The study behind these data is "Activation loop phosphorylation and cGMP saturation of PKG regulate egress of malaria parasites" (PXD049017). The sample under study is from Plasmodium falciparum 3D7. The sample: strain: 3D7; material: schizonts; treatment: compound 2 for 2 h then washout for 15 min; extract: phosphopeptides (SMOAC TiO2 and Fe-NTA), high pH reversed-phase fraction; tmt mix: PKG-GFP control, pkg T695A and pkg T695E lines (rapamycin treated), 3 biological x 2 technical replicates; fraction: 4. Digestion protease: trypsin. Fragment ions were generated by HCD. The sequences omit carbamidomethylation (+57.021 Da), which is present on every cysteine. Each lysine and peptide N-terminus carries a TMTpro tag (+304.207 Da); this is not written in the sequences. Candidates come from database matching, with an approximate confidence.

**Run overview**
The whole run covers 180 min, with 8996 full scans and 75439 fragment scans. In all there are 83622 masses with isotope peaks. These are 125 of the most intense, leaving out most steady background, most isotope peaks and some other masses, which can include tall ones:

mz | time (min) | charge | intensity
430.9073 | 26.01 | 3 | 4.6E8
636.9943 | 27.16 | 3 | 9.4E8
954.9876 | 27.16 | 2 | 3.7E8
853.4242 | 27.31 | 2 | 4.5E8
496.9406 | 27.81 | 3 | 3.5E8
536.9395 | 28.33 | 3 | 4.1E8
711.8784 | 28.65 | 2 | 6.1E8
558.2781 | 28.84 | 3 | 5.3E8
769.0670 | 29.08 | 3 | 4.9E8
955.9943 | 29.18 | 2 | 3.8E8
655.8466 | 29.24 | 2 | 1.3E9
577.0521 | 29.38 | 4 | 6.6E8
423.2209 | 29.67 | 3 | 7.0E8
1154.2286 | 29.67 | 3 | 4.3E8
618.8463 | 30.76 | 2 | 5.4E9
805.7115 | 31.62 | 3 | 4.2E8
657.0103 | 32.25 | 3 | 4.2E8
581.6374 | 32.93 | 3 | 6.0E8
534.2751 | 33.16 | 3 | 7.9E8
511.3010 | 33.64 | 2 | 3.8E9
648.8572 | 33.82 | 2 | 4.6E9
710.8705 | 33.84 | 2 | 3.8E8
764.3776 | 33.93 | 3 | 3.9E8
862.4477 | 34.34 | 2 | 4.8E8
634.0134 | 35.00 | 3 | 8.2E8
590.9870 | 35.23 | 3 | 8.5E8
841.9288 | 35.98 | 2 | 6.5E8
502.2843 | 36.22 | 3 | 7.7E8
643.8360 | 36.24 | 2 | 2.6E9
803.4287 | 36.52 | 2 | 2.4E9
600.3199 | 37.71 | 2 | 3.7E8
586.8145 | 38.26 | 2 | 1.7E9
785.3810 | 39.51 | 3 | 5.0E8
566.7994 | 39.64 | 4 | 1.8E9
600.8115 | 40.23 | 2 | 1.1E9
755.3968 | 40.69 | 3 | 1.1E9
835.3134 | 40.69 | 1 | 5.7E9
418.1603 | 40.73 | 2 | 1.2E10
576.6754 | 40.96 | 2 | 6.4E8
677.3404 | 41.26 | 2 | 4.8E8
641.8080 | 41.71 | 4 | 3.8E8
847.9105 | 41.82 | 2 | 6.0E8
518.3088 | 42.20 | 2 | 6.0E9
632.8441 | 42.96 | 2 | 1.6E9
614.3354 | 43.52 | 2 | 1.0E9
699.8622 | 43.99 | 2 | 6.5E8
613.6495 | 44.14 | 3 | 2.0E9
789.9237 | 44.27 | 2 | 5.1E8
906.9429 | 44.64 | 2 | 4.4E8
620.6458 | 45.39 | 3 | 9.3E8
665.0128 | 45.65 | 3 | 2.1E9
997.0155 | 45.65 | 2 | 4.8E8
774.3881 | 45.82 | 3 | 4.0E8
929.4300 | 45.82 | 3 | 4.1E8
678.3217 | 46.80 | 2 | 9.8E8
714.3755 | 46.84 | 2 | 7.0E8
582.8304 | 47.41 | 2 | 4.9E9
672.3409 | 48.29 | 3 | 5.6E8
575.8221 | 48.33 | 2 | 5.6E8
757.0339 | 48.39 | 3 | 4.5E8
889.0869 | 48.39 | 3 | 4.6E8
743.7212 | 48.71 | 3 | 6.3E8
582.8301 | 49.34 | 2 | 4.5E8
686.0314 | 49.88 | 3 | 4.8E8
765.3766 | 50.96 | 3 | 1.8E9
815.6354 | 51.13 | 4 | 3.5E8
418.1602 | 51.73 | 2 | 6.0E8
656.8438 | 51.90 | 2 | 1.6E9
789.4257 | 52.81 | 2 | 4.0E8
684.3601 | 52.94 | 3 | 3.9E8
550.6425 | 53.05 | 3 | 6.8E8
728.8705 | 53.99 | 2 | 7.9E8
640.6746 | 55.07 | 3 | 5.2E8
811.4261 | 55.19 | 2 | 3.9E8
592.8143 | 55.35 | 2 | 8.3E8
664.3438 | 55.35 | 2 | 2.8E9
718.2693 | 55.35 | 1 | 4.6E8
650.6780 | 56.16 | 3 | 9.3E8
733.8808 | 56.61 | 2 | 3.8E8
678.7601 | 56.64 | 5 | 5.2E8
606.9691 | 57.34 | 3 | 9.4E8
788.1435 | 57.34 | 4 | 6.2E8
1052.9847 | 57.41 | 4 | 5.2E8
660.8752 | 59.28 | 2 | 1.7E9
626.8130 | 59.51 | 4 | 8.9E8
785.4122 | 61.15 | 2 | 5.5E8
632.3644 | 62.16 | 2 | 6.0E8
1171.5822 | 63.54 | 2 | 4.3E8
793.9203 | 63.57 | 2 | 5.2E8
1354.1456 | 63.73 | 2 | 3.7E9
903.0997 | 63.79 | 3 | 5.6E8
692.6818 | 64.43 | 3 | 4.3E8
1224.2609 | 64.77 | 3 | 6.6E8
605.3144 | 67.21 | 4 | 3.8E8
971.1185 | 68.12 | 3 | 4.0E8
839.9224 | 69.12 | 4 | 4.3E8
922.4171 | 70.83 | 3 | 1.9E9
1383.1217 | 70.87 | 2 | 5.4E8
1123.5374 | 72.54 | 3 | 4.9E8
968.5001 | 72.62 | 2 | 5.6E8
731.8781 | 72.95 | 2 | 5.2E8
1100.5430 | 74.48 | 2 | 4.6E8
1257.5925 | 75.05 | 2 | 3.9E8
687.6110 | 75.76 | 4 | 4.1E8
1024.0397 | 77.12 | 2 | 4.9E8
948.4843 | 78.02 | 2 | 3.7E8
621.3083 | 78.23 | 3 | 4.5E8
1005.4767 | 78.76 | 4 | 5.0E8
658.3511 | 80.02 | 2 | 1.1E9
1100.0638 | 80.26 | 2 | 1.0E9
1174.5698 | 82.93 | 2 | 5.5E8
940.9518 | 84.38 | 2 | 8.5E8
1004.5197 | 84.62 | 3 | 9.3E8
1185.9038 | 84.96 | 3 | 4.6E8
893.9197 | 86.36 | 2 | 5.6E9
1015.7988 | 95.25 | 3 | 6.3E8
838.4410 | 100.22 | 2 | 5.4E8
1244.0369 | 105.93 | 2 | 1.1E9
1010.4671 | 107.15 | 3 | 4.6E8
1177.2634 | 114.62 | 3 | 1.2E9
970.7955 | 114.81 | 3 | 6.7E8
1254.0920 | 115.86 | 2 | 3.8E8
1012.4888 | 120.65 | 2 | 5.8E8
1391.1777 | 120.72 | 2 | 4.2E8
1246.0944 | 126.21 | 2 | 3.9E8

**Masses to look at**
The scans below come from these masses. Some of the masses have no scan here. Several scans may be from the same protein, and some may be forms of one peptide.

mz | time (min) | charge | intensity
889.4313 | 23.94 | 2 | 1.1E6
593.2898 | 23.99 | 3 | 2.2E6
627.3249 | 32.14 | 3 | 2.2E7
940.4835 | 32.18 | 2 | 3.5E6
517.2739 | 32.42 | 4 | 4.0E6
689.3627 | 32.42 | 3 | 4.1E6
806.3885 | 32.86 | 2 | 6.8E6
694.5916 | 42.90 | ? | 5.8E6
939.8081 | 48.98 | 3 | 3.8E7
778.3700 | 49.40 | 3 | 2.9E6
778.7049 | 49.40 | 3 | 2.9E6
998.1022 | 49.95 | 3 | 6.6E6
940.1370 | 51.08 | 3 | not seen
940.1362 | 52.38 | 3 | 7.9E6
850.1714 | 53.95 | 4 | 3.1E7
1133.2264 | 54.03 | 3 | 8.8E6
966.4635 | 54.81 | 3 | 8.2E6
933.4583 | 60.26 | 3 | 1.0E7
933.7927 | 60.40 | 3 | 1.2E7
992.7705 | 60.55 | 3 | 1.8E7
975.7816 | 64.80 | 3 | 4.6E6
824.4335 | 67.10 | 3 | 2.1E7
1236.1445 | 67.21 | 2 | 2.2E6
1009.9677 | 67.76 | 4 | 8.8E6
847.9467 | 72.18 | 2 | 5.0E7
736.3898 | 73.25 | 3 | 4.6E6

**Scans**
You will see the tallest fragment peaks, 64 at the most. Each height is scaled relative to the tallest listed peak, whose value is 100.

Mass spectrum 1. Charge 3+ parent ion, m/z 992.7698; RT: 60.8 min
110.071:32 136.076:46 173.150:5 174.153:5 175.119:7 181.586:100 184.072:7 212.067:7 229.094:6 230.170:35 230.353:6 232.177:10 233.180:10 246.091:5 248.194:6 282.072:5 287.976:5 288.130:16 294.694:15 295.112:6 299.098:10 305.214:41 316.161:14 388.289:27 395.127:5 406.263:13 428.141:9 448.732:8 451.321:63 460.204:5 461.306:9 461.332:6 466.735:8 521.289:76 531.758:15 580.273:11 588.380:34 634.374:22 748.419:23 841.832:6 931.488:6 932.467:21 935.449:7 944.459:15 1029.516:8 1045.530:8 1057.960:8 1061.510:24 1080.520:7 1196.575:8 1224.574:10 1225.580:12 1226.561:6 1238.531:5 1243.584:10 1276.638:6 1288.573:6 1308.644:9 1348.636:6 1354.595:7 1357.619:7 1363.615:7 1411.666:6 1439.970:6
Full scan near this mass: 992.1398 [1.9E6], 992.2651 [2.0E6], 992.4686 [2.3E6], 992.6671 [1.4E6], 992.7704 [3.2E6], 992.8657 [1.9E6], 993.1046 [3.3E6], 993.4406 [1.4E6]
Peak labels: {"y1": 451.32, "y2": 588.38, "y2 2+": 294.69, "y5": 931.49, "y6": 1045.53, "b1": 406.26, "b2": 521.29, "b3": 634.37, "b4": 748.42, "b6-H3PO4": 932.47, "b7-H3PO4": 1061.51, "b8-H3PO4": 1224.57, "internal-NN": 229.09, "internal-MN": 246.09, "internal-YM": 295.11, "H immonium": 110.07, "Y immonium": 136.08, "whole tag": 305.21, "b8-H3PO4 M+1": 1225.58}
Peptide call: TDINS[Phospho]DEYMNNSYNDNNHK
Chance of being right: 99%
Also possible: none found
Source protein: Ribonuclease, putative (PF3D7_0615400, C6KSZ5)

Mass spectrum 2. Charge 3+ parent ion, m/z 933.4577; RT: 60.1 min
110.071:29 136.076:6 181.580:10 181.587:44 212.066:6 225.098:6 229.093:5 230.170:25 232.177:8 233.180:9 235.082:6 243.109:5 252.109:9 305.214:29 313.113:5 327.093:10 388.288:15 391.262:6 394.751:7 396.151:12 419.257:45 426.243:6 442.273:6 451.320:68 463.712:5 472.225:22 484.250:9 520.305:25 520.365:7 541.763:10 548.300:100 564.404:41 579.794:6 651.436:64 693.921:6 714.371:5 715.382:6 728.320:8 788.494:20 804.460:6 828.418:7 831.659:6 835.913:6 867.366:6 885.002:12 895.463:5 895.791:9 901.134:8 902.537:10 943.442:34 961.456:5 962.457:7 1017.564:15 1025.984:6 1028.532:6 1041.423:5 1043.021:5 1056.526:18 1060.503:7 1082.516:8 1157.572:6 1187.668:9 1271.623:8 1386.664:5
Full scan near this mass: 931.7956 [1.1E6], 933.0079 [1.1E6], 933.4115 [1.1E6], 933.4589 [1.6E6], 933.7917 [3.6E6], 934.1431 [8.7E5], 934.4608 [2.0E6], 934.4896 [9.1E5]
Peak labels: {"y1": 451.32, "y2": 564.40, "y3": 651.44, "y4": 788.49, "y4 2+": 394.75, "y5": 902.54, "y6": 1017.56, "y8": 1187.67, "y10 2+": 715.38, "b1": 419.26, "b2": 548.30, "b6": 1041.42, "b4-H3PO4": 714.37, "b5-H3PO4": 828.42, "b6-H3PO4": 943.44, "b7-H3PO4": 1056.53, "b8-H3PO4": 1157.57, "b9-H3PO4": 1271.62, "a1": 391.26, "a2": 520.31, "internal-HS": 225.10, "internal-NN": 229.09, "internal-NQ": 243.11, "internal-NH": 252.11, "H immonium": 110.07, "whole tag": 305.21}
Peptide call: NEPS[Phospho]NDITNNQGIDNHSLK
Chance of being right: 99%
Also possible: none found
Source protein: Ribonuclease, putative (PF3D7_0615400, C6KSZ5)

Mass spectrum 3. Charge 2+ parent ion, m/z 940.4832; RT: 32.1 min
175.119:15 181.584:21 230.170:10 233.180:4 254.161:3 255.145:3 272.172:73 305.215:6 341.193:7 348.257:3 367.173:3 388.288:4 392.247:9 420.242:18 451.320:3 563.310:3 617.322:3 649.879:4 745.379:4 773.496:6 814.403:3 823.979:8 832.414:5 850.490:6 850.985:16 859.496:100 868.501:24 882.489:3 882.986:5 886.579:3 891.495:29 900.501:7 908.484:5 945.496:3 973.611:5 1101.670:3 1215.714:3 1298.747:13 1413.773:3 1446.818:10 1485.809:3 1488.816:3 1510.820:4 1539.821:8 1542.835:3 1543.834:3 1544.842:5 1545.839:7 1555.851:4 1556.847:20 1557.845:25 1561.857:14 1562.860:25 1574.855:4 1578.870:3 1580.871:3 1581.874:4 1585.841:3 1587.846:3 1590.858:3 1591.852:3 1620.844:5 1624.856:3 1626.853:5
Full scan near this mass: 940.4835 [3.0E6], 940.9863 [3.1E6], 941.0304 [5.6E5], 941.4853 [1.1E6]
Peak labels: {"y1": 175.12, "y2": 272.17, "b1": 420.24, "y2-H2O": 254.16, "y2-NH3": 255.15, "y3-H3PO4": 341.19, "y4-H3PO4": 773.50, "y5-H3PO4": 886.58, "y6-H3PO4": 973.61, "y7-H3PO4": 1101.67, "y8-H3PO4": 1215.71, "b3-CH4SO": 617.32, "b4-CH4SO": 745.38, "b5-CH4SO": 832.41, "b6-CH4SO": 945.50, "b8-H3PO4": 1510.82, "a1": 392.25, "precursor-H3PO4 2+": 891.50, "precursor-CH4SO 2+": 908.48, "whole tag": 305.22}
Peptide call: DM[Oxidation]NQSIKS[Phospho]PR
Chance of being right: 99%
Also possible: none found
Source protein: Ribonuclease, putative (PF3D7_0615400, C6KSZ5)

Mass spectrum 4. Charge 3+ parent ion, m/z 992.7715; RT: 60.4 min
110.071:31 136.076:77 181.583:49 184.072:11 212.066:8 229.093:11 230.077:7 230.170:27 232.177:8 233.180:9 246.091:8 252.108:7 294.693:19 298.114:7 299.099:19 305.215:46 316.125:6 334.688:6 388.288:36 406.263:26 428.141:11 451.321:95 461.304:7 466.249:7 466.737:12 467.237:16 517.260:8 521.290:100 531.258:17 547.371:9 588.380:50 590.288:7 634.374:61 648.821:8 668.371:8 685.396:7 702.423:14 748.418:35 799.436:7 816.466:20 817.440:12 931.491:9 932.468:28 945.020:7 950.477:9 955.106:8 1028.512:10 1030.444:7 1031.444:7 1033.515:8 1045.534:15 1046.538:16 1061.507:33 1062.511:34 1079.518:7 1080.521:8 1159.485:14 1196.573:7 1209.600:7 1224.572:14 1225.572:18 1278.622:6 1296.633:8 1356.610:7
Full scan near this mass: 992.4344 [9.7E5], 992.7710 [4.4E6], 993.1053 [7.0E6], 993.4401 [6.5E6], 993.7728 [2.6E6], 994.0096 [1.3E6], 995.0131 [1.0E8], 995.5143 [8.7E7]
Same precursor as scan 1 and at about the same time. The peaks in common include scan 1's b2, b3, b4, y1, y2, y2 2+, y5 and y6.
Peak labels: {"y1": 451.32, "y2": 588.38, "y2 2+": 294.69, "y3": 702.42, "y4": 816.47, "y5": 931.49, "y5 2+": 466.25, "y6": 1045.53, "y14 2+": 1031.44, "b1": 406.26, "b2": 521.29, "b3": 634.37, "b4": 748.42, "b6": 1030.44, "b7": 1159.49, "y3-NH3": 685.40, "y4-NH3": 799.44, "y6-NH3": 1028.51, "b5-H3PO4": 817.44, "b6-H3PO4": 932.47, "b7-H3PO4": 1061.51, "b8-H3PO4": 1224.57, "internal-NN": 229.09, "internal-ND": 230.08, "internal-MN": 246.09, "internal-NH": 252.11, "internal-NNS-H2O": 298.11, "internal-NNS": 316.13, "H immonium": 110.07, "Y immonium": 136.08, "whole tag": 305.22, "y6 M+1": 1046.54, "b7-H3PO4 M+1": 1062.51, "b8-H3PO4 M+1": 1225.57}
Peptide call: TDINS[Phospho]DEYMNNSYNDNNHK
Chance of being right: 99%
Also possible: none found
Source protein: Ribonuclease, putative (PF3D7_0615400, C6KSZ5)

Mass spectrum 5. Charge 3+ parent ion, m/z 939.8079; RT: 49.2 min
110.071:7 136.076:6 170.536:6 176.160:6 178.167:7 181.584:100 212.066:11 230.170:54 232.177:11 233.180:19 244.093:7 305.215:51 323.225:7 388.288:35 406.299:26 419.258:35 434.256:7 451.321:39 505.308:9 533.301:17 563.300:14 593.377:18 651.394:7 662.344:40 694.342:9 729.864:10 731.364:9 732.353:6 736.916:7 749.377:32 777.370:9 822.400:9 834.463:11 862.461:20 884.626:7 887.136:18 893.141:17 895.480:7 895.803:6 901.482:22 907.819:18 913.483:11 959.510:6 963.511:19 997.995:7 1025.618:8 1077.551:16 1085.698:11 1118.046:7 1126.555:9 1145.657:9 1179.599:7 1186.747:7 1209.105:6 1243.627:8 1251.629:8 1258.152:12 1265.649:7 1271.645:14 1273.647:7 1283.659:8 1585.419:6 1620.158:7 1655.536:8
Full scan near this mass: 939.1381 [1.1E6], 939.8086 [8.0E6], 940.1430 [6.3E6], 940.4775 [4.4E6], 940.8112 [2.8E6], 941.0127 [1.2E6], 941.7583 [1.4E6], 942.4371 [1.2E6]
Peak labels: {"y1": 451.32, "y5 2+": 593.38, "y8 2+": 736.92, "b1": 419.26, "b2": 533.30, "b3": 662.34, "b4": 749.38, "b5": 862.46, "b6": 963.51, "b7": 1077.55, "b4-H2O": 731.36, "b4-NH3": 732.35, "a2": 505.31, "a5": 834.46, "whole tag": 305.22}
Peptide call: NNESLTNTS[Phospho]GDDTSNKK
Chance of being right: 75%
Also possible: NNESLTNT[Phospho]SGDDTSNKK 20%
Same sequence; the site is what is uncertain.
Source protein: Ribonuclease, putative (PF3D7_0615400, C6KSZ5)

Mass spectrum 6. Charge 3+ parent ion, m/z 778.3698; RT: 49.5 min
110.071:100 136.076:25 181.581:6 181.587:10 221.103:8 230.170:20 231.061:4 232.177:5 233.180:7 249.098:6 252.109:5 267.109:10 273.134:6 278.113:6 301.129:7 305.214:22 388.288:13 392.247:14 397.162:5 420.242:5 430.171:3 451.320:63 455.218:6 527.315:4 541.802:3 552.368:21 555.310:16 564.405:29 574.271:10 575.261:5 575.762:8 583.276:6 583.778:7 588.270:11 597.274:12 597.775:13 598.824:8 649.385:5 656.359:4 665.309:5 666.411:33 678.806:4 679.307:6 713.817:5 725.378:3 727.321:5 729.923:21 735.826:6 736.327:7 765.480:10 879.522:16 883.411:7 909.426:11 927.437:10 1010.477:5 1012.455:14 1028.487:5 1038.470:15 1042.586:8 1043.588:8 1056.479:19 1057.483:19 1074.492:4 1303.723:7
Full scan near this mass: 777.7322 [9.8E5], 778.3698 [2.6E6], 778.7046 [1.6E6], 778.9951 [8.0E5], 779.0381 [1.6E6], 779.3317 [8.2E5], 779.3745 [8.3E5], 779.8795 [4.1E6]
Peak labels: {"y1": 451.32, "y2": 552.37, "y3": 666.41, "y4": 765.48, "y5": 879.52, "y6": 1042.59, "b1": 392.25, "b2": 555.31, "b3": 656.36, "y3-NH3": 649.39, "b4-H3PO4": 725.38, "b6-H3PO4": 927.44, "b7-H3PO4": 1056.48, "b8-H3PO4 2+": 597.27, "b9-H3PO4 2+": 678.81, "b10-H3PO4 2+": 735.83, "a2": 527.32, "internal-EH-H2O": 249.10, "internal-EH": 267.11, "internal-HY-CO": 273.13, "internal-YN": 278.11, "internal-HY": 301.13, "internal-EHY": 430.17, "H immonium": 110.07, "Y immonium": 136.08, "whole tag": 305.21, "b8-H3PO4 2+ M+1": 597.78, "b9-H3PO4 2+ M+1": 679.31, "b10-H3PO4 2+ M+1": 736.33, "y6 M+1": 1043.59, "b7-H3PO4 M+1": 1057.48}
Peptide call: SYTS[Phospho]SDEHYNVNTK
Chance of being right: 55%
Also possible: SYTSS[Phospho]DEHYNVNTK 35%; SYT[Phospho]SSDEHYNVNTK 5%
Same sequence; the site is what is uncertain.
Source protein: Ribonuclease, putative (PF3D7_0615400, C6KSZ5)

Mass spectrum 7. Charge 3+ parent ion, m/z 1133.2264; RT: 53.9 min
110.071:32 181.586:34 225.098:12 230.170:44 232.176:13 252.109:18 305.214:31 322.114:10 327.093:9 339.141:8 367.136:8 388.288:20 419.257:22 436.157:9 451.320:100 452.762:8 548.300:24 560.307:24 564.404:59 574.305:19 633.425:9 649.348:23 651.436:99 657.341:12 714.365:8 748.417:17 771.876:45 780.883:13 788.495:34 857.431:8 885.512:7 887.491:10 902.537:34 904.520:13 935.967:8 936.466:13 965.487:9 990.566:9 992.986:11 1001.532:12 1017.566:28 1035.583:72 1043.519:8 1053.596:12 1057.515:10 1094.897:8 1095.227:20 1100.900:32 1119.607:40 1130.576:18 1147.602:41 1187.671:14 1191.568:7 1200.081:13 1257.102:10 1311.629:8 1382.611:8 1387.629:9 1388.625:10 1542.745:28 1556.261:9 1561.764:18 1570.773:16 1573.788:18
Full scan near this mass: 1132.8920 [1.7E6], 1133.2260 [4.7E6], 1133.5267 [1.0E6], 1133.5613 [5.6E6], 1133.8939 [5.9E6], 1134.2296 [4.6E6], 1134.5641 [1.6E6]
Compared with scan 2, the neutral mass is about 599.31 Da heavier. The peaks in common include scan 2's b2, y1, y2, y3, y4, y5, y6 and y8.
Peak labels: {"y1": 451.32, "y2": 564.40, "y3": 651.44, "y4": 788.50, "y5": 902.54, "y6": 1017.57, "y8": 1187.67, "b1": 419.26, "b2": 548.30, "b3": 649.35, "b4": 748.42, "b5": 904.52, "b5 2+": 452.76, "b7": 1147.60, "b7 2+": 574.31, "y3-H2O": 633.43, "y5-NH3": 885.51, "b5-NH3": 887.49, "b6-NH3": 1001.53, "b7-NH3": 1130.58, "b9-H3PO4 2+": 657.34, "b10-H3PO4 2+": 714.37, "b11-H3PO4": 1542.75, "b11-H3PO4 2+": 771.88, "b14-H3PO4 2+": 935.97, "b15-H3PO4 2+": 992.99, "a7": 1119.61, "internal-HS": 225.10, "internal-NH": 252.11, "internal-NHS": 339.14, "internal-DNH": 367.14, "H immonium": 110.07, "whole tag": 305.21, "b14-H3PO4 2+ M+1": 936.47}
Peptide call: NETVRNEPS[Phospho]NDITNNQGIDNHSLK
Chance of being right: 99%
Also possible: none found
Source protein: Ribonuclease, putative (PF3D7_0615400, C6KSZ5)

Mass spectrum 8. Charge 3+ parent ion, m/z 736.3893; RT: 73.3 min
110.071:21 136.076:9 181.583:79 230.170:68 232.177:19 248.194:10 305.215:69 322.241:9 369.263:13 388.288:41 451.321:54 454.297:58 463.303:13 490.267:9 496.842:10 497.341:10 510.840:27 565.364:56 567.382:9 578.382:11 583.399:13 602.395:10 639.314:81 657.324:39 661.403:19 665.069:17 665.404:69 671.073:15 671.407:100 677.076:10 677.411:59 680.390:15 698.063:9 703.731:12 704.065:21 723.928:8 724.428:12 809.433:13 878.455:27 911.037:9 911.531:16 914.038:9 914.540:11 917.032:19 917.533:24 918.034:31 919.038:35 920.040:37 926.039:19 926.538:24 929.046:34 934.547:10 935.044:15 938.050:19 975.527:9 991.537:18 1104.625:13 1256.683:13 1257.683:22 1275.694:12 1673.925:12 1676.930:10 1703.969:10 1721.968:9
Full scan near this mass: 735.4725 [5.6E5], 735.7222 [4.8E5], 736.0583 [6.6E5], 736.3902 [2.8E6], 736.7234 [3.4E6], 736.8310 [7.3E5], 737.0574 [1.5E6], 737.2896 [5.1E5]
Peak labels: {"y1": 451.32, "y2": 565.36, "y3": 680.39, "y4": 809.43, "b1 2+": 369.26, "y5-H3PO4": 878.46, "y6-H3PO4": 991.54, "y7-H3PO4": 1104.63, "b3-H3PO4 2+": 454.30, "b4-H3PO4 2+": 510.84, "b5-H3PO4 2+": 567.38, "precursor-H3PO4 3+": 703.73, "whole tag": 305.22, "precursor-H3PO4 3+ M+1": 704.07}
Peptide call: KST[Phospho]LLS[Phospho]EDNK
Chance of being right: 80%
Also possible: KS[Phospho]TLLS[Phospho]EDNK 20%
Same sequence; the site is what is uncertain.
Source protein: Ribonuclease, putative (PF3D7_0615400, C6KSZ5)

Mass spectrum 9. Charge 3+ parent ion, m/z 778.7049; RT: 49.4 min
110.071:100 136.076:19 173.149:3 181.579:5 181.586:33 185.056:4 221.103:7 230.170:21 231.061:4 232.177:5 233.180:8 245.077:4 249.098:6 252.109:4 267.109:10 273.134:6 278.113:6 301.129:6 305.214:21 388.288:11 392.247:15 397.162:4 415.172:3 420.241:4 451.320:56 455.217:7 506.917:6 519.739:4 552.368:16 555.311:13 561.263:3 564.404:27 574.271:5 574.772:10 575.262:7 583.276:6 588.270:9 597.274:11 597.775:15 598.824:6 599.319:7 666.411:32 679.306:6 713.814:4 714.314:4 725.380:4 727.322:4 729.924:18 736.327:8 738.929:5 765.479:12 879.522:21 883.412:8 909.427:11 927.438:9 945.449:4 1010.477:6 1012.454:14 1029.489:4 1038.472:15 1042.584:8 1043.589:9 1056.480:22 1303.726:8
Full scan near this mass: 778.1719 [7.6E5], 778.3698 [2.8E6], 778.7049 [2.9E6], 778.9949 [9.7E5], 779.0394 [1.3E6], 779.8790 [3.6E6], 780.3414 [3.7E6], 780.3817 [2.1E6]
Peak labels: {"y1": 451.32, "y2": 552.37, "y3": 666.41, "y4": 765.48, "y5": 879.52, "y6": 1042.58, "b1": 392.25, "b2": 555.31, "b3": 736.33, "b4-H3PO4": 725.38, "b6-H3PO4": 927.44, "b7-H3PO4": 1056.48, "b8-H3PO4 2+": 597.27, "internal-DE": 245.08, "internal-EH-H2O": 249.10, "internal-EH": 267.11, "internal-HY-CO": 273.13, "internal-YN": 278.11, "internal-HY": 301.13, "internal-HYN": 415.17, "H immonium": 110.07, "Y immonium": 136.08, "whole tag": 305.21, "b8-H3PO4 2+ M+1": 597.78, "y6 M+1": 1043.59}
Peptide call: SYT[Phospho]SSDEHYNVNTK as its M+1 isotope
Chance of being right: 55%
Also possible: SYTS[Phospho]SDEHYNVNTK as its M+1 isotope 30%; SYTSS[Phospho]DEHYNVNTK as its M+1 isotope 10%
Same sequence; the site is what is uncertain.
Source protein: Ribonuclease, putative (PF3D7_0615400, C6KSZ5)

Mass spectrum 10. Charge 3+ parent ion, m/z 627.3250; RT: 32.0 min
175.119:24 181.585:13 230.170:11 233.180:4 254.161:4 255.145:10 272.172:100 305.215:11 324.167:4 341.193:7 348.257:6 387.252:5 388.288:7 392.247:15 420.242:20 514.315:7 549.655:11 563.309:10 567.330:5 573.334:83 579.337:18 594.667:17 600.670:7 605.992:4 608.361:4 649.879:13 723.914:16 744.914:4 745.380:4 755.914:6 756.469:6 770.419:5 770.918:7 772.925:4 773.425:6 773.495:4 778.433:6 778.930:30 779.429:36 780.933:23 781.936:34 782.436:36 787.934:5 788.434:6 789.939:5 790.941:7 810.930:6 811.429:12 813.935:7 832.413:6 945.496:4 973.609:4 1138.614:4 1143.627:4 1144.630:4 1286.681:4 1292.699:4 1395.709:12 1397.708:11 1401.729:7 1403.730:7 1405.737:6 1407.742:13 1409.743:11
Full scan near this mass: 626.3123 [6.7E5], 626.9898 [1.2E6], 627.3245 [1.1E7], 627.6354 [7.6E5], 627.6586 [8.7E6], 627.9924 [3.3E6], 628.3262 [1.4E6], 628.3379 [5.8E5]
Same neutral mass as scan 3, in a different charge state and at about the same time. The peaks in common include that scan's b1, y1 and y2.
Peak labels: {"y1": 175.12, "y2": 272.17, "b1": 420.24, "y2-H2O": 254.16, "y2-NH3": 255.15, "y3-H3PO4": 341.19, "y4-H3PO4": 773.50, "y4-H3PO4 2+": 387.25, "y6-H3PO4": 973.61, "y8-H3PO4 2+": 608.36, "b4-CH4SO": 745.38, "b5-CH4SO": 832.41, "b6-CH4SO": 945.50, "b8-H3PO4 2+": 755.91, "a1": 392.25, "precursor-H3PO4 3+": 594.67, "precursor-CH4SO 3+": 605.99, "whole tag": 305.22}
Peptide call: DM[Oxidation]NQSIKS[Phospho]PR
Chance of being right: 99%
Also possible: none found
Source protein: Ribonuclease, putative (PF3D7_0615400, C6KSZ5)

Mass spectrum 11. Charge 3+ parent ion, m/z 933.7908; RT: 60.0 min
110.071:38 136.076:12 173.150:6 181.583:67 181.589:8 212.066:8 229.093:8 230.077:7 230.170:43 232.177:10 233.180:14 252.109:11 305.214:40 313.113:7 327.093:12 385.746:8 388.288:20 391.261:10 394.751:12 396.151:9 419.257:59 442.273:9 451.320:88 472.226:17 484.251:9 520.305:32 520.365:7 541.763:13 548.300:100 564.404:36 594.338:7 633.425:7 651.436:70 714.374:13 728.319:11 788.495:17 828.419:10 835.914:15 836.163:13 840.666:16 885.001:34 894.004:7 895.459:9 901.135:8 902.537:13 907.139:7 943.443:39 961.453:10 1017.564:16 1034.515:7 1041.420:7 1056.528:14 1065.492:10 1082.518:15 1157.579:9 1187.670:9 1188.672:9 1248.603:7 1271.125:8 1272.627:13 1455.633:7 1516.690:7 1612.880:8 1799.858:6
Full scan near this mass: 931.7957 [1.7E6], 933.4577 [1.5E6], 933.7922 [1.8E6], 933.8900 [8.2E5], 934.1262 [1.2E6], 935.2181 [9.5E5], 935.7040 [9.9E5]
Peak labels: {"y1": 451.32, "y2": 564.40, "y3": 651.44, "y4": 788.50, "y4 2+": 394.75, "y5": 902.54, "y6": 1017.56, "y8": 1187.67, "y8 2+": 594.34, "b1": 419.26, "b2": 548.30, "b6": 1041.42, "y3-H2O": 633.43, "y4-H2O 2+": 385.75, "b4-H3PO4": 714.37, "b5-H3PO4": 828.42, "b6-H3PO4": 943.44, "b7-H3PO4": 1056.53, "b8-H3PO4": 1157.58, "a1": 391.26, "a2": 520.31, "internal-NN": 229.09, "internal-ND": 230.08, "internal-NH": 252.11, "H immonium": 110.07, "whole tag": 305.21, "y8 M+1": 1188.67}
Peptide call: NEPS[Phospho]NDITNNQGIDNHSLK as its M+1 isotope
Chance of being right: 99%
Also possible: none found
Source protein: Ribonuclease, putative (PF3D7_0615400, C6KSZ5)

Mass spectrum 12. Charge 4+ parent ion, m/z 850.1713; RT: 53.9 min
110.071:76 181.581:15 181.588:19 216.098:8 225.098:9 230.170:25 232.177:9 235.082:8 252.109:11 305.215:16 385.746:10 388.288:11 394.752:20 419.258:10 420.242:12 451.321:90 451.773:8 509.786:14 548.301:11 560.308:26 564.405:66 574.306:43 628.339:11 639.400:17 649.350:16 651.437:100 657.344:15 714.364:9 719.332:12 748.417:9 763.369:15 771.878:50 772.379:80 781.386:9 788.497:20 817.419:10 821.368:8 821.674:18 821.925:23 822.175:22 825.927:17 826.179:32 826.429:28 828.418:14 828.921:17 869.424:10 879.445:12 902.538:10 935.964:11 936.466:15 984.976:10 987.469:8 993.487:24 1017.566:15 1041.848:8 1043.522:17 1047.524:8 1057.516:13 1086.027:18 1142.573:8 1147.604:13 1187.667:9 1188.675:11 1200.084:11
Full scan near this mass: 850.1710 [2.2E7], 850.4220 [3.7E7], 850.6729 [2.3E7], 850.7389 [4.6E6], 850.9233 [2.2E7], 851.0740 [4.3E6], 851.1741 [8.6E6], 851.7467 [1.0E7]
The same neutral mass as scan 7, in a different charge state and at about the same time. Shared peaks include that scan's b7 2+, y1, y2, y3, y4, y5, y6 and y8.
Peak labels: {"y1": 451.32, "y2": 564.41, "y3": 651.44, "y4": 788.50, "y4 2+": 394.75, "y5": 902.54, "y5 2+": 451.77, "y6": 1017.57, "y8": 1187.67, "b1": 419.26, "b2": 548.30, "b3": 649.35, "b4": 748.42, "b6 2+": 509.79, "b7": 1147.60, "b7 2+": 574.31, "y4-H2O 2+": 385.75, "b9-H3PO4 2+": 657.34, "b10-H3PO4 2+": 714.36, "b11-H3PO4 2+": 771.88, "b12-H3PO4 2+": 828.42, "b14-H3PO4 2+": 935.96, "internal-TN": 216.10, "internal-HS": 225.10, "internal-NH": 252.11, "H immonium": 110.07, "whole tag": 305.22, "b11-H3PO4 2+ M+1": 772.38, "b12-H3PO4 2+ M+1": 828.92, "b14-H3PO4 2+ M+1": 936.47, "y8 M+1": 1188.68}
Peptide call: NETVRNEPS[Phospho]NDITNNQGIDNHSLK
Chance of being right: 99%
Also possible: none found
Source protein: Ribonuclease, putative (PF3D7_0615400, C6KSZ5)

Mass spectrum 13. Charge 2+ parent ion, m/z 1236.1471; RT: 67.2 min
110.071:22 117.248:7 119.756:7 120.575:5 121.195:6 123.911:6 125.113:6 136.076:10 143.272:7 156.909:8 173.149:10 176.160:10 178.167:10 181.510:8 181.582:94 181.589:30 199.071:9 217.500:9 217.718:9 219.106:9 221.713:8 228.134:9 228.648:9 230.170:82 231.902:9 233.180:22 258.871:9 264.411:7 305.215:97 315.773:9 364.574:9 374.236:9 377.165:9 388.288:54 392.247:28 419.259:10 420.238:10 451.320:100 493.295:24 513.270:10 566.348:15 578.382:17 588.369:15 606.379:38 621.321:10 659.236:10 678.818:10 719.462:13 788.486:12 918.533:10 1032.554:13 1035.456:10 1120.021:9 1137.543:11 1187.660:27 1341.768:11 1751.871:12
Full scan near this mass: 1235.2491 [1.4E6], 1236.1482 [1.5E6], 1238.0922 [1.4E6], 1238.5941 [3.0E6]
Peak labels: {"y1": 451.32, "y2": 566.35, "y6": 1341.77, "b1": 392.25, "b2": 493.30, "b3": 606.38, "b4": 719.46, "b3-H2O": 588.37, "b5-H3PO4": 788.49, "b7-H3PO4": 1032.55, "a3": 578.38, "whole tag": 305.22}
Peptide call: STLLS[Phospho]EDNKNDDK
Chance of being right: 99%
Also possible: none found
Source protein: Ribonuclease, putative (PF3D7_0615400, C6KSZ5)

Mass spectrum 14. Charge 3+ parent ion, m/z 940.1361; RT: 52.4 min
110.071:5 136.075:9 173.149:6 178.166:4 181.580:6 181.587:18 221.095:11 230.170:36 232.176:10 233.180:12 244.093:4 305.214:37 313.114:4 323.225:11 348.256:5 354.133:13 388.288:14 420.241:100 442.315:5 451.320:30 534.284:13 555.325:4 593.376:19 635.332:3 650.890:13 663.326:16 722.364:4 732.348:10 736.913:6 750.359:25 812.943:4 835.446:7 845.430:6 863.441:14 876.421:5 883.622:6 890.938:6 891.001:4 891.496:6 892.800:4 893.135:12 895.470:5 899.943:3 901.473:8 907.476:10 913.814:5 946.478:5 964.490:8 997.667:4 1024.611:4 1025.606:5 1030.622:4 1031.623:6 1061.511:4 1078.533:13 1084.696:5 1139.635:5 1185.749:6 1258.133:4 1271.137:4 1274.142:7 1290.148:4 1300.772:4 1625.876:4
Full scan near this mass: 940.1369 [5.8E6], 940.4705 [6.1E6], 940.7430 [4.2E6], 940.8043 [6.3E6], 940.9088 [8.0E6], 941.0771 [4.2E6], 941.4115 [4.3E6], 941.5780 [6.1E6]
Peak labels: {"y1": 451.32, "y2": 883.62, "y2 2+": 442.32, "y3": 997.67, "y4": 1084.70, "y5": 1185.75, "y5 2+": 593.38, "y6": 1300.77, "y6 2+": 650.89, "y8 2+": 736.91, "y14 2+": 1078.53, "b1": 420.24, "b2": 534.28, "b3": 663.33, "b4-H3PO4": 732.35, "b5-H3PO4": 845.43, "b6-H3PO4": 946.48, "a3": 635.33, "precursor-H3PO4 3+": 907.48, "internal-NE": 244.09, "whole tag": 305.21}
Peptide call: N[Deamidated]NES[Phospho]LTNTSGDDTSNKK
Chance of being right: 85%
Also possible: something else 15%
Source protein: Ribonuclease, putative (PF3D7_0615400, C6KSZ5)

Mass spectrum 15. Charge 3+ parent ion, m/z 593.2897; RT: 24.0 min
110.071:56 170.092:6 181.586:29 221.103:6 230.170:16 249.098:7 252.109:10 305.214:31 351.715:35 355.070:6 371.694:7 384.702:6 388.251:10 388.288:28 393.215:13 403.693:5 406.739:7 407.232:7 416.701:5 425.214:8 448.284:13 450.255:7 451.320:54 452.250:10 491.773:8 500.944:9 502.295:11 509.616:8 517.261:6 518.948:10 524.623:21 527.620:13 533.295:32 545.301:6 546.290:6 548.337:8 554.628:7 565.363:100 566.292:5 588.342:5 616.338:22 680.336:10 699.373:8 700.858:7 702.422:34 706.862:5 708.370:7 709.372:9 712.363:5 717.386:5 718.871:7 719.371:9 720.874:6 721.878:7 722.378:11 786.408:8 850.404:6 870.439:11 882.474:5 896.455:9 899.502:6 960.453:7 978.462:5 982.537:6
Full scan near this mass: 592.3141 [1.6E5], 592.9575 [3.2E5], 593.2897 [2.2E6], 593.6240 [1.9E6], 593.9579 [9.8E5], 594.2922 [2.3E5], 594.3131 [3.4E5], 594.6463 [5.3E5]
Peak labels: {"y1": 451.32, "y2": 565.36, "y3": 702.42, "y3 2+": 351.72, "b1": 452.25, "b2": 566.29, "b3": 680.34, "y2-NH3": 548.34, "y4-NH3 2+": 407.23, "y5-H3PO4": 899.50, "y5-H3PO4 2+": 450.26, "b2-CH4SO": 502.30, "b3-CH4SO": 616.34, "b4-CH4SO": 717.39, "b5-H3PO4": 850.40, "b6-H3PO4": 978.46, "internal-HN": 252.11, "H immonium": 110.07, "whole tag": 305.21}
Peptide call: M[Oxidation]NNTS[Phospho]QHNK
Chance of being right: 85%
Also possible: something else 15%
Source protein: Ribonuclease, putative (PF3D7_0615400, C6KSZ5)

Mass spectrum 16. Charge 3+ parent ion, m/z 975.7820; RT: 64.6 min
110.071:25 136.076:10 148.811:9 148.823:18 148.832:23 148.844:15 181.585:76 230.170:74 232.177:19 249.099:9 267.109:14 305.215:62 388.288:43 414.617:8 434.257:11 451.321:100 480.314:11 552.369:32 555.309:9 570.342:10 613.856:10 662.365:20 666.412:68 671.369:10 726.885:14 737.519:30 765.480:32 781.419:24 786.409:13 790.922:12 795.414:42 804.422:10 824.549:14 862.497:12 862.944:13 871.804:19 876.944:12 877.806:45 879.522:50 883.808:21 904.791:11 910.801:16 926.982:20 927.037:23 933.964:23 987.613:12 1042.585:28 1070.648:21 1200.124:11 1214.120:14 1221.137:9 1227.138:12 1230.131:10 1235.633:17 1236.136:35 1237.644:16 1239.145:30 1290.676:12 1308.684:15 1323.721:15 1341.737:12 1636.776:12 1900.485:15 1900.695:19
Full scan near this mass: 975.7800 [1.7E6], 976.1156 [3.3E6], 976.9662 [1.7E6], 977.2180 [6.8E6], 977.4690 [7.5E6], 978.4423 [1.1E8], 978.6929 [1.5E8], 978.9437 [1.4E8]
Peak labels: {"y1": 451.32, "y2": 552.37, "y3": 666.41, "y4": 765.48, "y5": 879.52, "y6": 1042.59, "y8": 1308.68, "b1": 737.52, "b2": 824.55, "b3": 987.61, "y5-NH3": 862.50, "y8-H2O": 1290.68, "b4-H3PO4": 1070.65, "b5-H3PO4": 1237.64, "H immonium": 110.07, "Y immonium": 136.08, "whole tag": 305.22}
Peptide call: KSYT[Phospho]S[Phospho]S[Phospho]DEHYNVNTK
Chance of being right: 90%
Also possible: none found
Source protein: Ribonuclease, putative (PF3D7_0615400, C6KSZ5)

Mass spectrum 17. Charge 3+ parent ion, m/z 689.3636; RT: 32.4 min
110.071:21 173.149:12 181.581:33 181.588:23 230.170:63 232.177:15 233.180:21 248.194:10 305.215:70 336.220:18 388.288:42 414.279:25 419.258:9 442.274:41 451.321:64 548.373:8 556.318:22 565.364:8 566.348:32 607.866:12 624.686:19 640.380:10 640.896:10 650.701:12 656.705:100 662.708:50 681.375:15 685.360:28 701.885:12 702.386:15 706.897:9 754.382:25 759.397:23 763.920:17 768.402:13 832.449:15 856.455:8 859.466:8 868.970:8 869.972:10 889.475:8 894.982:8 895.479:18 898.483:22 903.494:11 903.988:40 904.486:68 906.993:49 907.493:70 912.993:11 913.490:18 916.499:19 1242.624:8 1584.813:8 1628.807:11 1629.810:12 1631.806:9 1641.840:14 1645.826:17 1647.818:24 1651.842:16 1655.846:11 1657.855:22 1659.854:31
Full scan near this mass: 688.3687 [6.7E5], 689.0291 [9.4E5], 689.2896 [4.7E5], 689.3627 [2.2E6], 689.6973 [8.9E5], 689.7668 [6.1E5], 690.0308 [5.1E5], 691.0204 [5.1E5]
Peak labels: {"y1": 451.32, "y2": 566.35, "y3": 681.38, "y5 2+": 607.87, "b1": 442.27, "b2": 556.32, "b3": 685.36, "y7-H3PO4 2+": 706.90, "y8-H3PO4 2+": 763.92, "b4-H3PO4": 754.38, "b7-H3PO4 2+": 701.89, "b8-H3PO4 2+": 759.40, "a1": 414.28, "precursor-H3PO4 3+": 656.71, "H immonium": 110.07, "whole tag": 305.22, "b7-H3PO4 2+ M+1": 702.39}
Peptide call: HNES[Phospho]TKDDK
Chance of being right: 98%
Also possible: none found
Source protein: Ribonuclease, putative (PF3D7_0615400, C6KSZ5)

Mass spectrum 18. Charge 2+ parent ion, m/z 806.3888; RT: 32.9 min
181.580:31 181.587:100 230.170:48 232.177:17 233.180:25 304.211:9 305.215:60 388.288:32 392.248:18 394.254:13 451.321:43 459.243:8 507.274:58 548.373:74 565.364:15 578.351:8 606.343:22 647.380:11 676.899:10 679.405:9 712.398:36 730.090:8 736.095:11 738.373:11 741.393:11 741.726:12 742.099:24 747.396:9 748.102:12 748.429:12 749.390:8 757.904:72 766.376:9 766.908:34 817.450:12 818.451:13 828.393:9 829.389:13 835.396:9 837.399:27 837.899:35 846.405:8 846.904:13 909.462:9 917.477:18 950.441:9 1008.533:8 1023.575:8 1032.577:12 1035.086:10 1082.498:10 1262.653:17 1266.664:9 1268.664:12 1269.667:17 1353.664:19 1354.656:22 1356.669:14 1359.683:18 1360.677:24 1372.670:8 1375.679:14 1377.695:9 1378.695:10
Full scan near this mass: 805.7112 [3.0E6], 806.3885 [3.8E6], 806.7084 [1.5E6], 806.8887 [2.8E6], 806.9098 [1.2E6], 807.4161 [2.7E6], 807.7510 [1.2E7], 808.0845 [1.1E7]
Peak labels: {"y1": 451.32, "y2": 565.36, "y3": 679.41, "y4": 846.41, "b1": 392.25, "b2": 507.27, "b3": 606.34, "b4": 766.38, "y4-H3PO4": 748.43, "y4-H2O": 828.39, "b5-H3PO4": 835.40, "a3": 578.35, "whole tag": 305.22}
Peptide call: SDVCS[Phospho]NNK
Chance of being right: 99%
Also possible: none found
Source protein: Ribonuclease, putative (PF3D7_0615400, C6KSZ5)

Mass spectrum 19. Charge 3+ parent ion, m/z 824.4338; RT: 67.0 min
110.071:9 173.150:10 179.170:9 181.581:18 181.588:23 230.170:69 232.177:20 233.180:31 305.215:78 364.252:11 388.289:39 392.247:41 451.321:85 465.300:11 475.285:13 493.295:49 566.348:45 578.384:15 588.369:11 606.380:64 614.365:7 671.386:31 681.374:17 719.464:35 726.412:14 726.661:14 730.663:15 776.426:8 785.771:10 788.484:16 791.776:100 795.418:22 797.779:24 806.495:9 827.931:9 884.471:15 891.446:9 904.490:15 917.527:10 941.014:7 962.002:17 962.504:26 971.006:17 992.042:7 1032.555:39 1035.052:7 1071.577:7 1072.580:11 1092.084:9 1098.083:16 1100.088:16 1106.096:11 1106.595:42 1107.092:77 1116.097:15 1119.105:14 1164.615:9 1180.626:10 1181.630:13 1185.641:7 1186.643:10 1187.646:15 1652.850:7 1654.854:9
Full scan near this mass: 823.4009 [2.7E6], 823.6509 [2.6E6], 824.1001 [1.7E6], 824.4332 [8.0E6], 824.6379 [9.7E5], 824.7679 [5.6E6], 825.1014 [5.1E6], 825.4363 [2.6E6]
The same neutral mass as scan 13, in a different charge state and at about the same time. Shared peaks include that scan's b1, b2, b3, b4, y1 and y2.
Peak labels: {"y1": 451.32, "y2": 566.35, "y3": 681.37, "y4": 795.42, "y5 2+": 614.37, "y6 2+": 671.39, "b1": 392.25, "b2": 493.30, "b3": 606.38, "b4": 719.46, "y9-H3PO4": 1654.85, "y9-H3PO4 2+": 827.93, "y10-H3PO4 2+": 884.47, "y11-H3PO4 2+": 941.01, "b2-H2O": 475.29, "b3-H2O": 588.37, "b5-H3PO4": 788.48, "b6-H3PO4": 917.53, "b7-H3PO4": 1032.56, "b11-H3PO4 2+": 904.49, "b12-H3PO4 2+": 962.00, "a1": 364.25, "a2": 465.30, "a3": 578.38, "precursor-H3PO4 3+": 791.78, "internal-DNKN": 776.43, "whole tag": 305.22, "b12-H3PO4 2+ M+1": 962.50}
Peptide call: STLLS[Phospho]EDNKNDDK
Chance of being right: 99%
Also possible: none found
Source protein: Ribonuclease, putative (PF3D7_0615400, C6KSZ5)

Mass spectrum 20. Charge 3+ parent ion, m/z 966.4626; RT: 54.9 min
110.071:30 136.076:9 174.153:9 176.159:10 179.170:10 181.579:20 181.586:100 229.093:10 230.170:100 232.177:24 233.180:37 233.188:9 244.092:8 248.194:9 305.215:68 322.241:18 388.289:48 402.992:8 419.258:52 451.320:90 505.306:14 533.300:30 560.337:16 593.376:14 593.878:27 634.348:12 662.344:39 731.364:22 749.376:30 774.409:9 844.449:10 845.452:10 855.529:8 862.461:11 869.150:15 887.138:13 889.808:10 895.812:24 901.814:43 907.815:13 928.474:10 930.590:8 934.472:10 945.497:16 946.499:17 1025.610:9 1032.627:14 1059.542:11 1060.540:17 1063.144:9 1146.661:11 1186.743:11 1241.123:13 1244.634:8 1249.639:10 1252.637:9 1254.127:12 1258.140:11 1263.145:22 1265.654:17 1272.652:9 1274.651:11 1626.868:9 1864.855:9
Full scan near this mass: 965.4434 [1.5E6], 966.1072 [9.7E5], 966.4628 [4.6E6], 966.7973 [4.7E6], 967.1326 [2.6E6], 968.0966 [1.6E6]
Peak labels: {"y1": 451.32, "y5 2+": 593.38, "b1": 419.26, "b2": 533.30, "b3": 662.34, "b4": 749.38, "b5": 862.46, "b4-H2O": 731.36, "b5-H2O": 844.45, "b6-H3PO4": 945.50, "b7-H3PO4": 1059.54, "a2": 505.31, "a3": 634.35, "whole tag": 305.22, "b5-H2O M+1": 845.45, "b6-H3PO4 M+1": 946.50}
Peptide call: NNESLT[Phospho]NTS[Phospho]GDDTSNKK
Chance of being right: 50%
Also possible: NNESLT[Phospho]NT[Phospho]SGDDTSNKK 30%; NNESLTNT[Phospho]S[Phospho]GDDTSNKK 15%
Same sequence; the site is what is uncertain.
Source protein: Ribonuclease, putative (PF3D7_0615400, C6KSZ5)

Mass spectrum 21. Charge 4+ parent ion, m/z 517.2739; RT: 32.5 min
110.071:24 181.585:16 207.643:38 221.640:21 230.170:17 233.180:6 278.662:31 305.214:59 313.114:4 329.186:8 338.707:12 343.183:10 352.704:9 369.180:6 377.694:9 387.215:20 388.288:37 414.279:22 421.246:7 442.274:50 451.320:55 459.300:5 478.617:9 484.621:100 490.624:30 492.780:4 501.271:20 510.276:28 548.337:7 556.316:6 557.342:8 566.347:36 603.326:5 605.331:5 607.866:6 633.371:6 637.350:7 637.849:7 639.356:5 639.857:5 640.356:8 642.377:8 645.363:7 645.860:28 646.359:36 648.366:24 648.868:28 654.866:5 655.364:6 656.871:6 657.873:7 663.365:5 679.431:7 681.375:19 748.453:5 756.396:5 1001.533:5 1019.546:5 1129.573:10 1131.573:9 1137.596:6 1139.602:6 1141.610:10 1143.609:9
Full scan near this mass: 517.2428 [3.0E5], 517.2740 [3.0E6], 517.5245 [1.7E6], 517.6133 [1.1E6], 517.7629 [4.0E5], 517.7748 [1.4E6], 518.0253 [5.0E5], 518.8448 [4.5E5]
The same neutral mass as scan 17, at another charge and at about the same time. Recurring here: scan 17's b1, b2, y1, y2, y3 and y5 2+.
Peak labels: {"y1": 451.32, "y2": 566.35, "y3": 681.38, "y4 2+": 557.34, "y5 2+": 607.87, "b1": 442.27, "b1 2+": 221.64, "b2": 556.32, "b2 2+": 278.66, "b3 2+": 343.18, "y2-H2O": 548.34, "y3-H2O": 663.37, "y6-H3PO4 2+": 642.38, "b4-H3PO4 2+": 377.69, "a1": 414.28, "precursor-H3PO4 4+": 492.78, "H immonium": 110.07, "whole tag": 305.21}
Peptide call: HNES[Phospho]TKDDK
Chance of being right: 98%
Also possible: none found
Source protein: Ribonuclease, putative (PF3D7_0615400, C6KSZ5)

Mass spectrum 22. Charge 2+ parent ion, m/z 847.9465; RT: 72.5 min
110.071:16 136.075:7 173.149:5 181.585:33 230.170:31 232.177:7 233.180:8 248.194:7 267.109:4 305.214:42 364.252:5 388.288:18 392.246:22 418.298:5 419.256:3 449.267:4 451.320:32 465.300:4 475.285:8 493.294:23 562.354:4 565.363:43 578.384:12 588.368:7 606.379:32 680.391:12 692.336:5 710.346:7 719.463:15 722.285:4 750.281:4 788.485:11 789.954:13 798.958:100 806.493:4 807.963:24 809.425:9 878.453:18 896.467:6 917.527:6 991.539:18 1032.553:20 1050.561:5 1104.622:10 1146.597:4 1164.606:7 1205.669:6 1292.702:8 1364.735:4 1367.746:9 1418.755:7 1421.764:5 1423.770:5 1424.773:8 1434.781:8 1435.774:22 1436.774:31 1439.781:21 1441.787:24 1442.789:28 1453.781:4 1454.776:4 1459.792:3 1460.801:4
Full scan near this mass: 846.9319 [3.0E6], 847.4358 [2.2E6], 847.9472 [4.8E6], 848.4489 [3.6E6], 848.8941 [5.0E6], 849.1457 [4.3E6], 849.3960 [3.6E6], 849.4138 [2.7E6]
Relative to scan 19, this peptide measures about 776.40 Da lighter. Recurring here: that scan's b1, b2, b3, b4 and y1.
Peak labels: {"y1": 451.32, "y2": 565.36, "y3": 680.39, "y4": 809.43, "b1": 392.25, "b2": 493.29, "b3": 606.38, "b4": 719.46, "y5-H3PO4": 878.45, "y6-H3PO4": 991.54, "y7-H3PO4": 1104.62, "y8-H3PO4": 1205.67, "b2-H2O": 475.29, "b3-H2O": 588.37, "b5-H3PO4": 788.49, "b6-H3PO4": 917.53, "b7-H3PO4": 1032.55, "b8-H3PO4": 1146.60, "a1": 364.25, "a2": 465.30, "a3": 578.38, "precursor-H3PO4 2+": 798.96, "whole tag": 305.21}
Peptide call: STLLS[Phospho]EDNK
Chance of being right: 99%
Also possible: none found
Source protein: Ribonuclease, putative (PF3D7_0615400, C6KSZ5)

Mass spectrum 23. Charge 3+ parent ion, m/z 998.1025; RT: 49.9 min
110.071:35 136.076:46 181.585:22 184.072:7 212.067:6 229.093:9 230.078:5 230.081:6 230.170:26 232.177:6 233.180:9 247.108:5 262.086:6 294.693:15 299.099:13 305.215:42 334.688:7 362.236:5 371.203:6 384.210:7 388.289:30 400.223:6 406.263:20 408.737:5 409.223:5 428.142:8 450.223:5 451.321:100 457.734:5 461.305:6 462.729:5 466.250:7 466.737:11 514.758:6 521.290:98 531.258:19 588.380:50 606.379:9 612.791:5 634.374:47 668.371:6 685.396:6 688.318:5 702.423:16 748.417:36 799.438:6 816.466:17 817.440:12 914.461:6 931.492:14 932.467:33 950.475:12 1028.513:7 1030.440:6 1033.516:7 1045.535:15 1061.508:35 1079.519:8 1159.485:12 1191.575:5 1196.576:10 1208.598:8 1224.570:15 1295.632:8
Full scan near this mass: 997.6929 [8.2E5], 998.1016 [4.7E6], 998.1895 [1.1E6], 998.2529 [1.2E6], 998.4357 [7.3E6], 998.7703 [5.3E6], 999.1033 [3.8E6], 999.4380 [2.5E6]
Relative to scan 4, this peptide measures about 15.99 Da heavier. The peaks in common include that scan's y1, y2, y2 2+, y3, y4, y5, y5 2+ and y6.
Peak labels: {"y1": 451.32, "y2": 588.38, "y2 2+": 294.69, "y3": 702.42, "y4": 816.47, "y4 2+": 408.74, "y5": 931.49, "y5 2+": 466.25, "y6": 1045.54, "y7": 1208.60, "y8": 1295.63, "b1": 406.26, "b2": 521.29, "b3": 634.37, "b4": 748.42, "b6": 1030.44, "b7": 1159.49, "y3-NH3": 685.40, "y4-NH3": 799.44, "y4-NH3 2+": 400.22, "y5-NH3": 914.46, "y5-NH3 2+": 457.73, "y6-NH3": 1028.51, "y6-NH3 2+": 514.76, "y7-NH3": 1191.58, "b5-H3PO4": 817.44, "b6-H3PO4": 932.47, "b7-H3PO4": 1061.51, "b8-H3PO4": 1224.57, "a3": 606.38, "internal-NN": 229.09, "internal-ND": 230.08, "internal-M[Oxidation]N": 262.09, "H immonium": 110.07, "Y immonium": 136.08, "whole tag": 305.22}
Peptide call: TDINS[Phospho]DEYM[Oxidation]NNSYNDNNHK
Chance of being right: 99%
Also possible: none found
Source protein: Ribonuclease, putative (PF3D7_0615400, C6KSZ5)

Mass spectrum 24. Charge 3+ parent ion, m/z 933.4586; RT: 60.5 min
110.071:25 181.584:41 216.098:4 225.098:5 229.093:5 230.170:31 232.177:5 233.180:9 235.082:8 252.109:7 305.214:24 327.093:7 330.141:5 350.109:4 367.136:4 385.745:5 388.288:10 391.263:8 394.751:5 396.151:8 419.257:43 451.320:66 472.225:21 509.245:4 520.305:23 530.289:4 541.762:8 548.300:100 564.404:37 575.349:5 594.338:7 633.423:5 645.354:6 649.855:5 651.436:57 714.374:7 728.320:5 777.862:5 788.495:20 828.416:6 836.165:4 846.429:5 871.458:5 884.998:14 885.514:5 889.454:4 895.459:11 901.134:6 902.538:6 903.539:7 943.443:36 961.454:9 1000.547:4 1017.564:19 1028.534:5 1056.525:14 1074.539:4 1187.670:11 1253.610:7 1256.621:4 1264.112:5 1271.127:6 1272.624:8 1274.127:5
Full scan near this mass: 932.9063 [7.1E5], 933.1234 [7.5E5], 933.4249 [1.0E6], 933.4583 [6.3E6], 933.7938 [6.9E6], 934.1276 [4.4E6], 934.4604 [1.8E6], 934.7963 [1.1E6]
The same precursor as scan 2 and at about the same time. Shared peaks include that scan's y1, y2, y3, y4, y4 2+, y5, y6 and y8.
Peak labels: {"y1": 451.32, "y2": 564.40, "y3": 651.44, "y4": 788.50, "y4 2+": 394.75, "y5": 902.54, "y6": 1017.56, "y8": 1187.67, "y8 2+": 594.34, "b1": 419.26, "b2": 548.30, "b3": 645.35, "y3-H2O": 633.42, "y4-H2O 2+": 385.75, "y5-NH3": 885.51, "y6-NH3": 1000.55, "y9-NH3 2+": 649.86, "b2-H2O": 530.29, "b4-H3PO4": 714.37, "b5-H3PO4": 828.42, "b6-H3PO4": 943.44, "b7-H3PO4": 1056.53, "a1": 391.26, "a2": 520.31, "internal-TN": 216.10, "internal-HS": 225.10, "internal-NN": 229.09, "internal-NH": 252.11, "internal-TNN": 330.14, "internal-DNH": 367.14, "H immonium": 110.07, "whole tag": 305.21}
Peptide call: NEPS[Phospho]NDITNNQGIDNHSLK
Chance of being right: 90%
Also possible: NEPSNDIT[Phospho]NNQGIDNHSLK 5%
Same sequence; the site is what is uncertain.
Source protein: Ribonuclease, putative (PF3D7_0615400, C6KSZ5)

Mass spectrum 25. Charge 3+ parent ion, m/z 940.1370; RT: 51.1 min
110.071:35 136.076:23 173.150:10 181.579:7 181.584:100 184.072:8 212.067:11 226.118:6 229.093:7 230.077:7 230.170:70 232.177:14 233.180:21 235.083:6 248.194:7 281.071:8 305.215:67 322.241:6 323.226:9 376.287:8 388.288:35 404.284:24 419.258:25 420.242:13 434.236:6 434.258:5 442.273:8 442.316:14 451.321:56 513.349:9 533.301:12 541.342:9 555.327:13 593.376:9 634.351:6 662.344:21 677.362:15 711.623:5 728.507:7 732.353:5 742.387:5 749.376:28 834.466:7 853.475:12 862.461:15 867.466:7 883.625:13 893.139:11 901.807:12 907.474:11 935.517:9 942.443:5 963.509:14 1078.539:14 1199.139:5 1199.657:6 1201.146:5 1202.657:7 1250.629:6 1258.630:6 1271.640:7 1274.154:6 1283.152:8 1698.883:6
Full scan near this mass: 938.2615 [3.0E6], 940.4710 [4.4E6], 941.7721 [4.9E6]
The same precursor as scan 14. A modification may sit on another residue here, which would move the fragments between the two sites. The peaks in common include that scan's y1, y2, y2 2+ and y5 2+.
Peak labels: {"y1": 451.32, "y2": 883.63, "y2 2+": 442.32, "y5 2+": 593.38, "b1": 419.26, "b2": 533.30, "b3": 662.34, "b4": 749.38, "b5": 862.46, "b6": 963.51, "b7": 1078.54, "b4-NH3": 732.35, "a3": 634.35, "a5": 834.47, "a6": 935.52, "precursor-H3PO4 3+": 907.47, "whole tag": 305.22}
Peptide call: NNESLTN[Deamidated]T[Phospho]SGDDTSNKK
Chance of being right: 60%
Also possible: NNESLTNTS[Phospho]GDDTSNKK as its M+1 isotope 10%; NNESLTNT[Phospho]SGDDTSN[Deamidated]KK 10%; NNESLTNT[Phospho]SGDDTSNKK as its M+1 isotope 5%
Source protein: Ribonuclease, putative (PF3D7_0615400, C6KSZ5)

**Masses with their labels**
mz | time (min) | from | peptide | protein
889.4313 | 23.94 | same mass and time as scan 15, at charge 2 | M[Oxidation]NNTS[Phospho]QHNK | Ribonuclease, putative (C6KSZ5)
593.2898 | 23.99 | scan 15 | M[Oxidation]NNTS[Phospho]QHNK | Ribonuclease, putative (C6KSZ5)
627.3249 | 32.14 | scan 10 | DM[Oxidation]NQSIKS[Phospho]PR | Ribonuclease, putative (C6KSZ5)
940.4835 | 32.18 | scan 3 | DM[Oxidation]NQSIKS[Phospho]PR | Ribonuclease, putative (C6KSZ5)
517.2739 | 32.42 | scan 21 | HNES[Phospho]TKDDK | Ribonuclease, putative (C6KSZ5)
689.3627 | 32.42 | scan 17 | HNES[Phospho]TKDDK | Ribonuclease, putative (C6KSZ5)
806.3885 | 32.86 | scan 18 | SDVCS[Phospho]NNK | Ribonuclease, putative (C6KSZ5)
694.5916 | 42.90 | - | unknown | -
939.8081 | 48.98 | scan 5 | NNESLTNTS[Phospho]GDDTSNKK (site uncertain) | Ribonuclease, putative (C6KSZ5)
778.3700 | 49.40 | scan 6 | SYTS[Phospho]SDEHYNVNTK (site uncertain) | Ribonuclease, putative (C6KSZ5)
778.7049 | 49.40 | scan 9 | SYT[Phospho]SSDEHYNVNTK as its M+1 isotope (site uncertain) | Ribonuclease, putative (C6KSZ5)
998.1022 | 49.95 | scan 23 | TDINS[Phospho]DEYM[Oxidation]NNSYNDNNHK | Ribonuclease, putative (C6KSZ5)
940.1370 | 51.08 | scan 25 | NNESLTN[Deamidated]T[Phospho]SGDDTSNKK (modification uncertain) | Ribonuclease, putative (C6KSZ5)
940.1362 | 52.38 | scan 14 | N[Deamidated]NES[Phospho]LTNTSGDDTSNKK | Ribonuclease, putative (C6KSZ5)
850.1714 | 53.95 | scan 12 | NETVRNEPS[Phospho]NDITNNQGIDNHSLK | Ribonuclease, putative (C6KSZ5)
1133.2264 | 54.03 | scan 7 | NETVRNEPS[Phospho]NDITNNQGIDNHSLK | Ribonuclease, putative (C6KSZ5)
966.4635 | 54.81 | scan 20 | NNESLT[Phospho]NTS[Phospho]GDDTSNKK (site uncertain) | Ribonuclease, putative (C6KSZ5)
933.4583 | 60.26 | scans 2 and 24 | NEPS[Phospho]NDITNNQGIDNHSLK | Ribonuclease, putative (C6KSZ5)
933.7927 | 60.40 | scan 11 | NEPS[Phospho]NDITNNQGIDNHSLK as its M+1 isotope | Ribonuclease, putative (C6KSZ5)
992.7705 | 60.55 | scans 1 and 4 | TDINS[Phospho]DEYMNNSYNDNNHK | Ribonuclease, putative (C6KSZ5)
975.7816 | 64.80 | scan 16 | KSYT[Phospho]S[Phospho]S[Phospho]DEHYNVNTK | Ribonuclease, putative (C6KSZ5)
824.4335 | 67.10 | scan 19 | STLLS[Phospho]EDNKNDDK | Ribonuclease, putative (C6KSZ5)
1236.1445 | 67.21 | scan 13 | STLLS[Phospho]EDNKNDDK | Ribonuclease, putative (C6KSZ5)
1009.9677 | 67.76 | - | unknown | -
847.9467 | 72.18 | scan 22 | STLLS[Phospho]EDNK | Ribonuclease, putative (C6KSZ5)
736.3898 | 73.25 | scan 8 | KST[Phospho]LLS[Phospho]EDNK (site uncertain) | Ribonuclease, putative (C6KSZ5)

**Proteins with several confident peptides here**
- Scans 1, 2, 3, 4, 5, 6, 7, 8, 9, 10, 11, 12, 13, 14, 15, 16, 17, 18, 19, 20, 21, 22, 23, 24 and 25: 13 peptides of Ribonuclease, putative (PF3D7_0615400, C6KSZ5). These scans cover residues 136-149, 371-394, 607-623, 950-959, 1146-1160, 1539-1547, 1592-1610, 2141-2149 and 2303-2310 of its 2729 residues.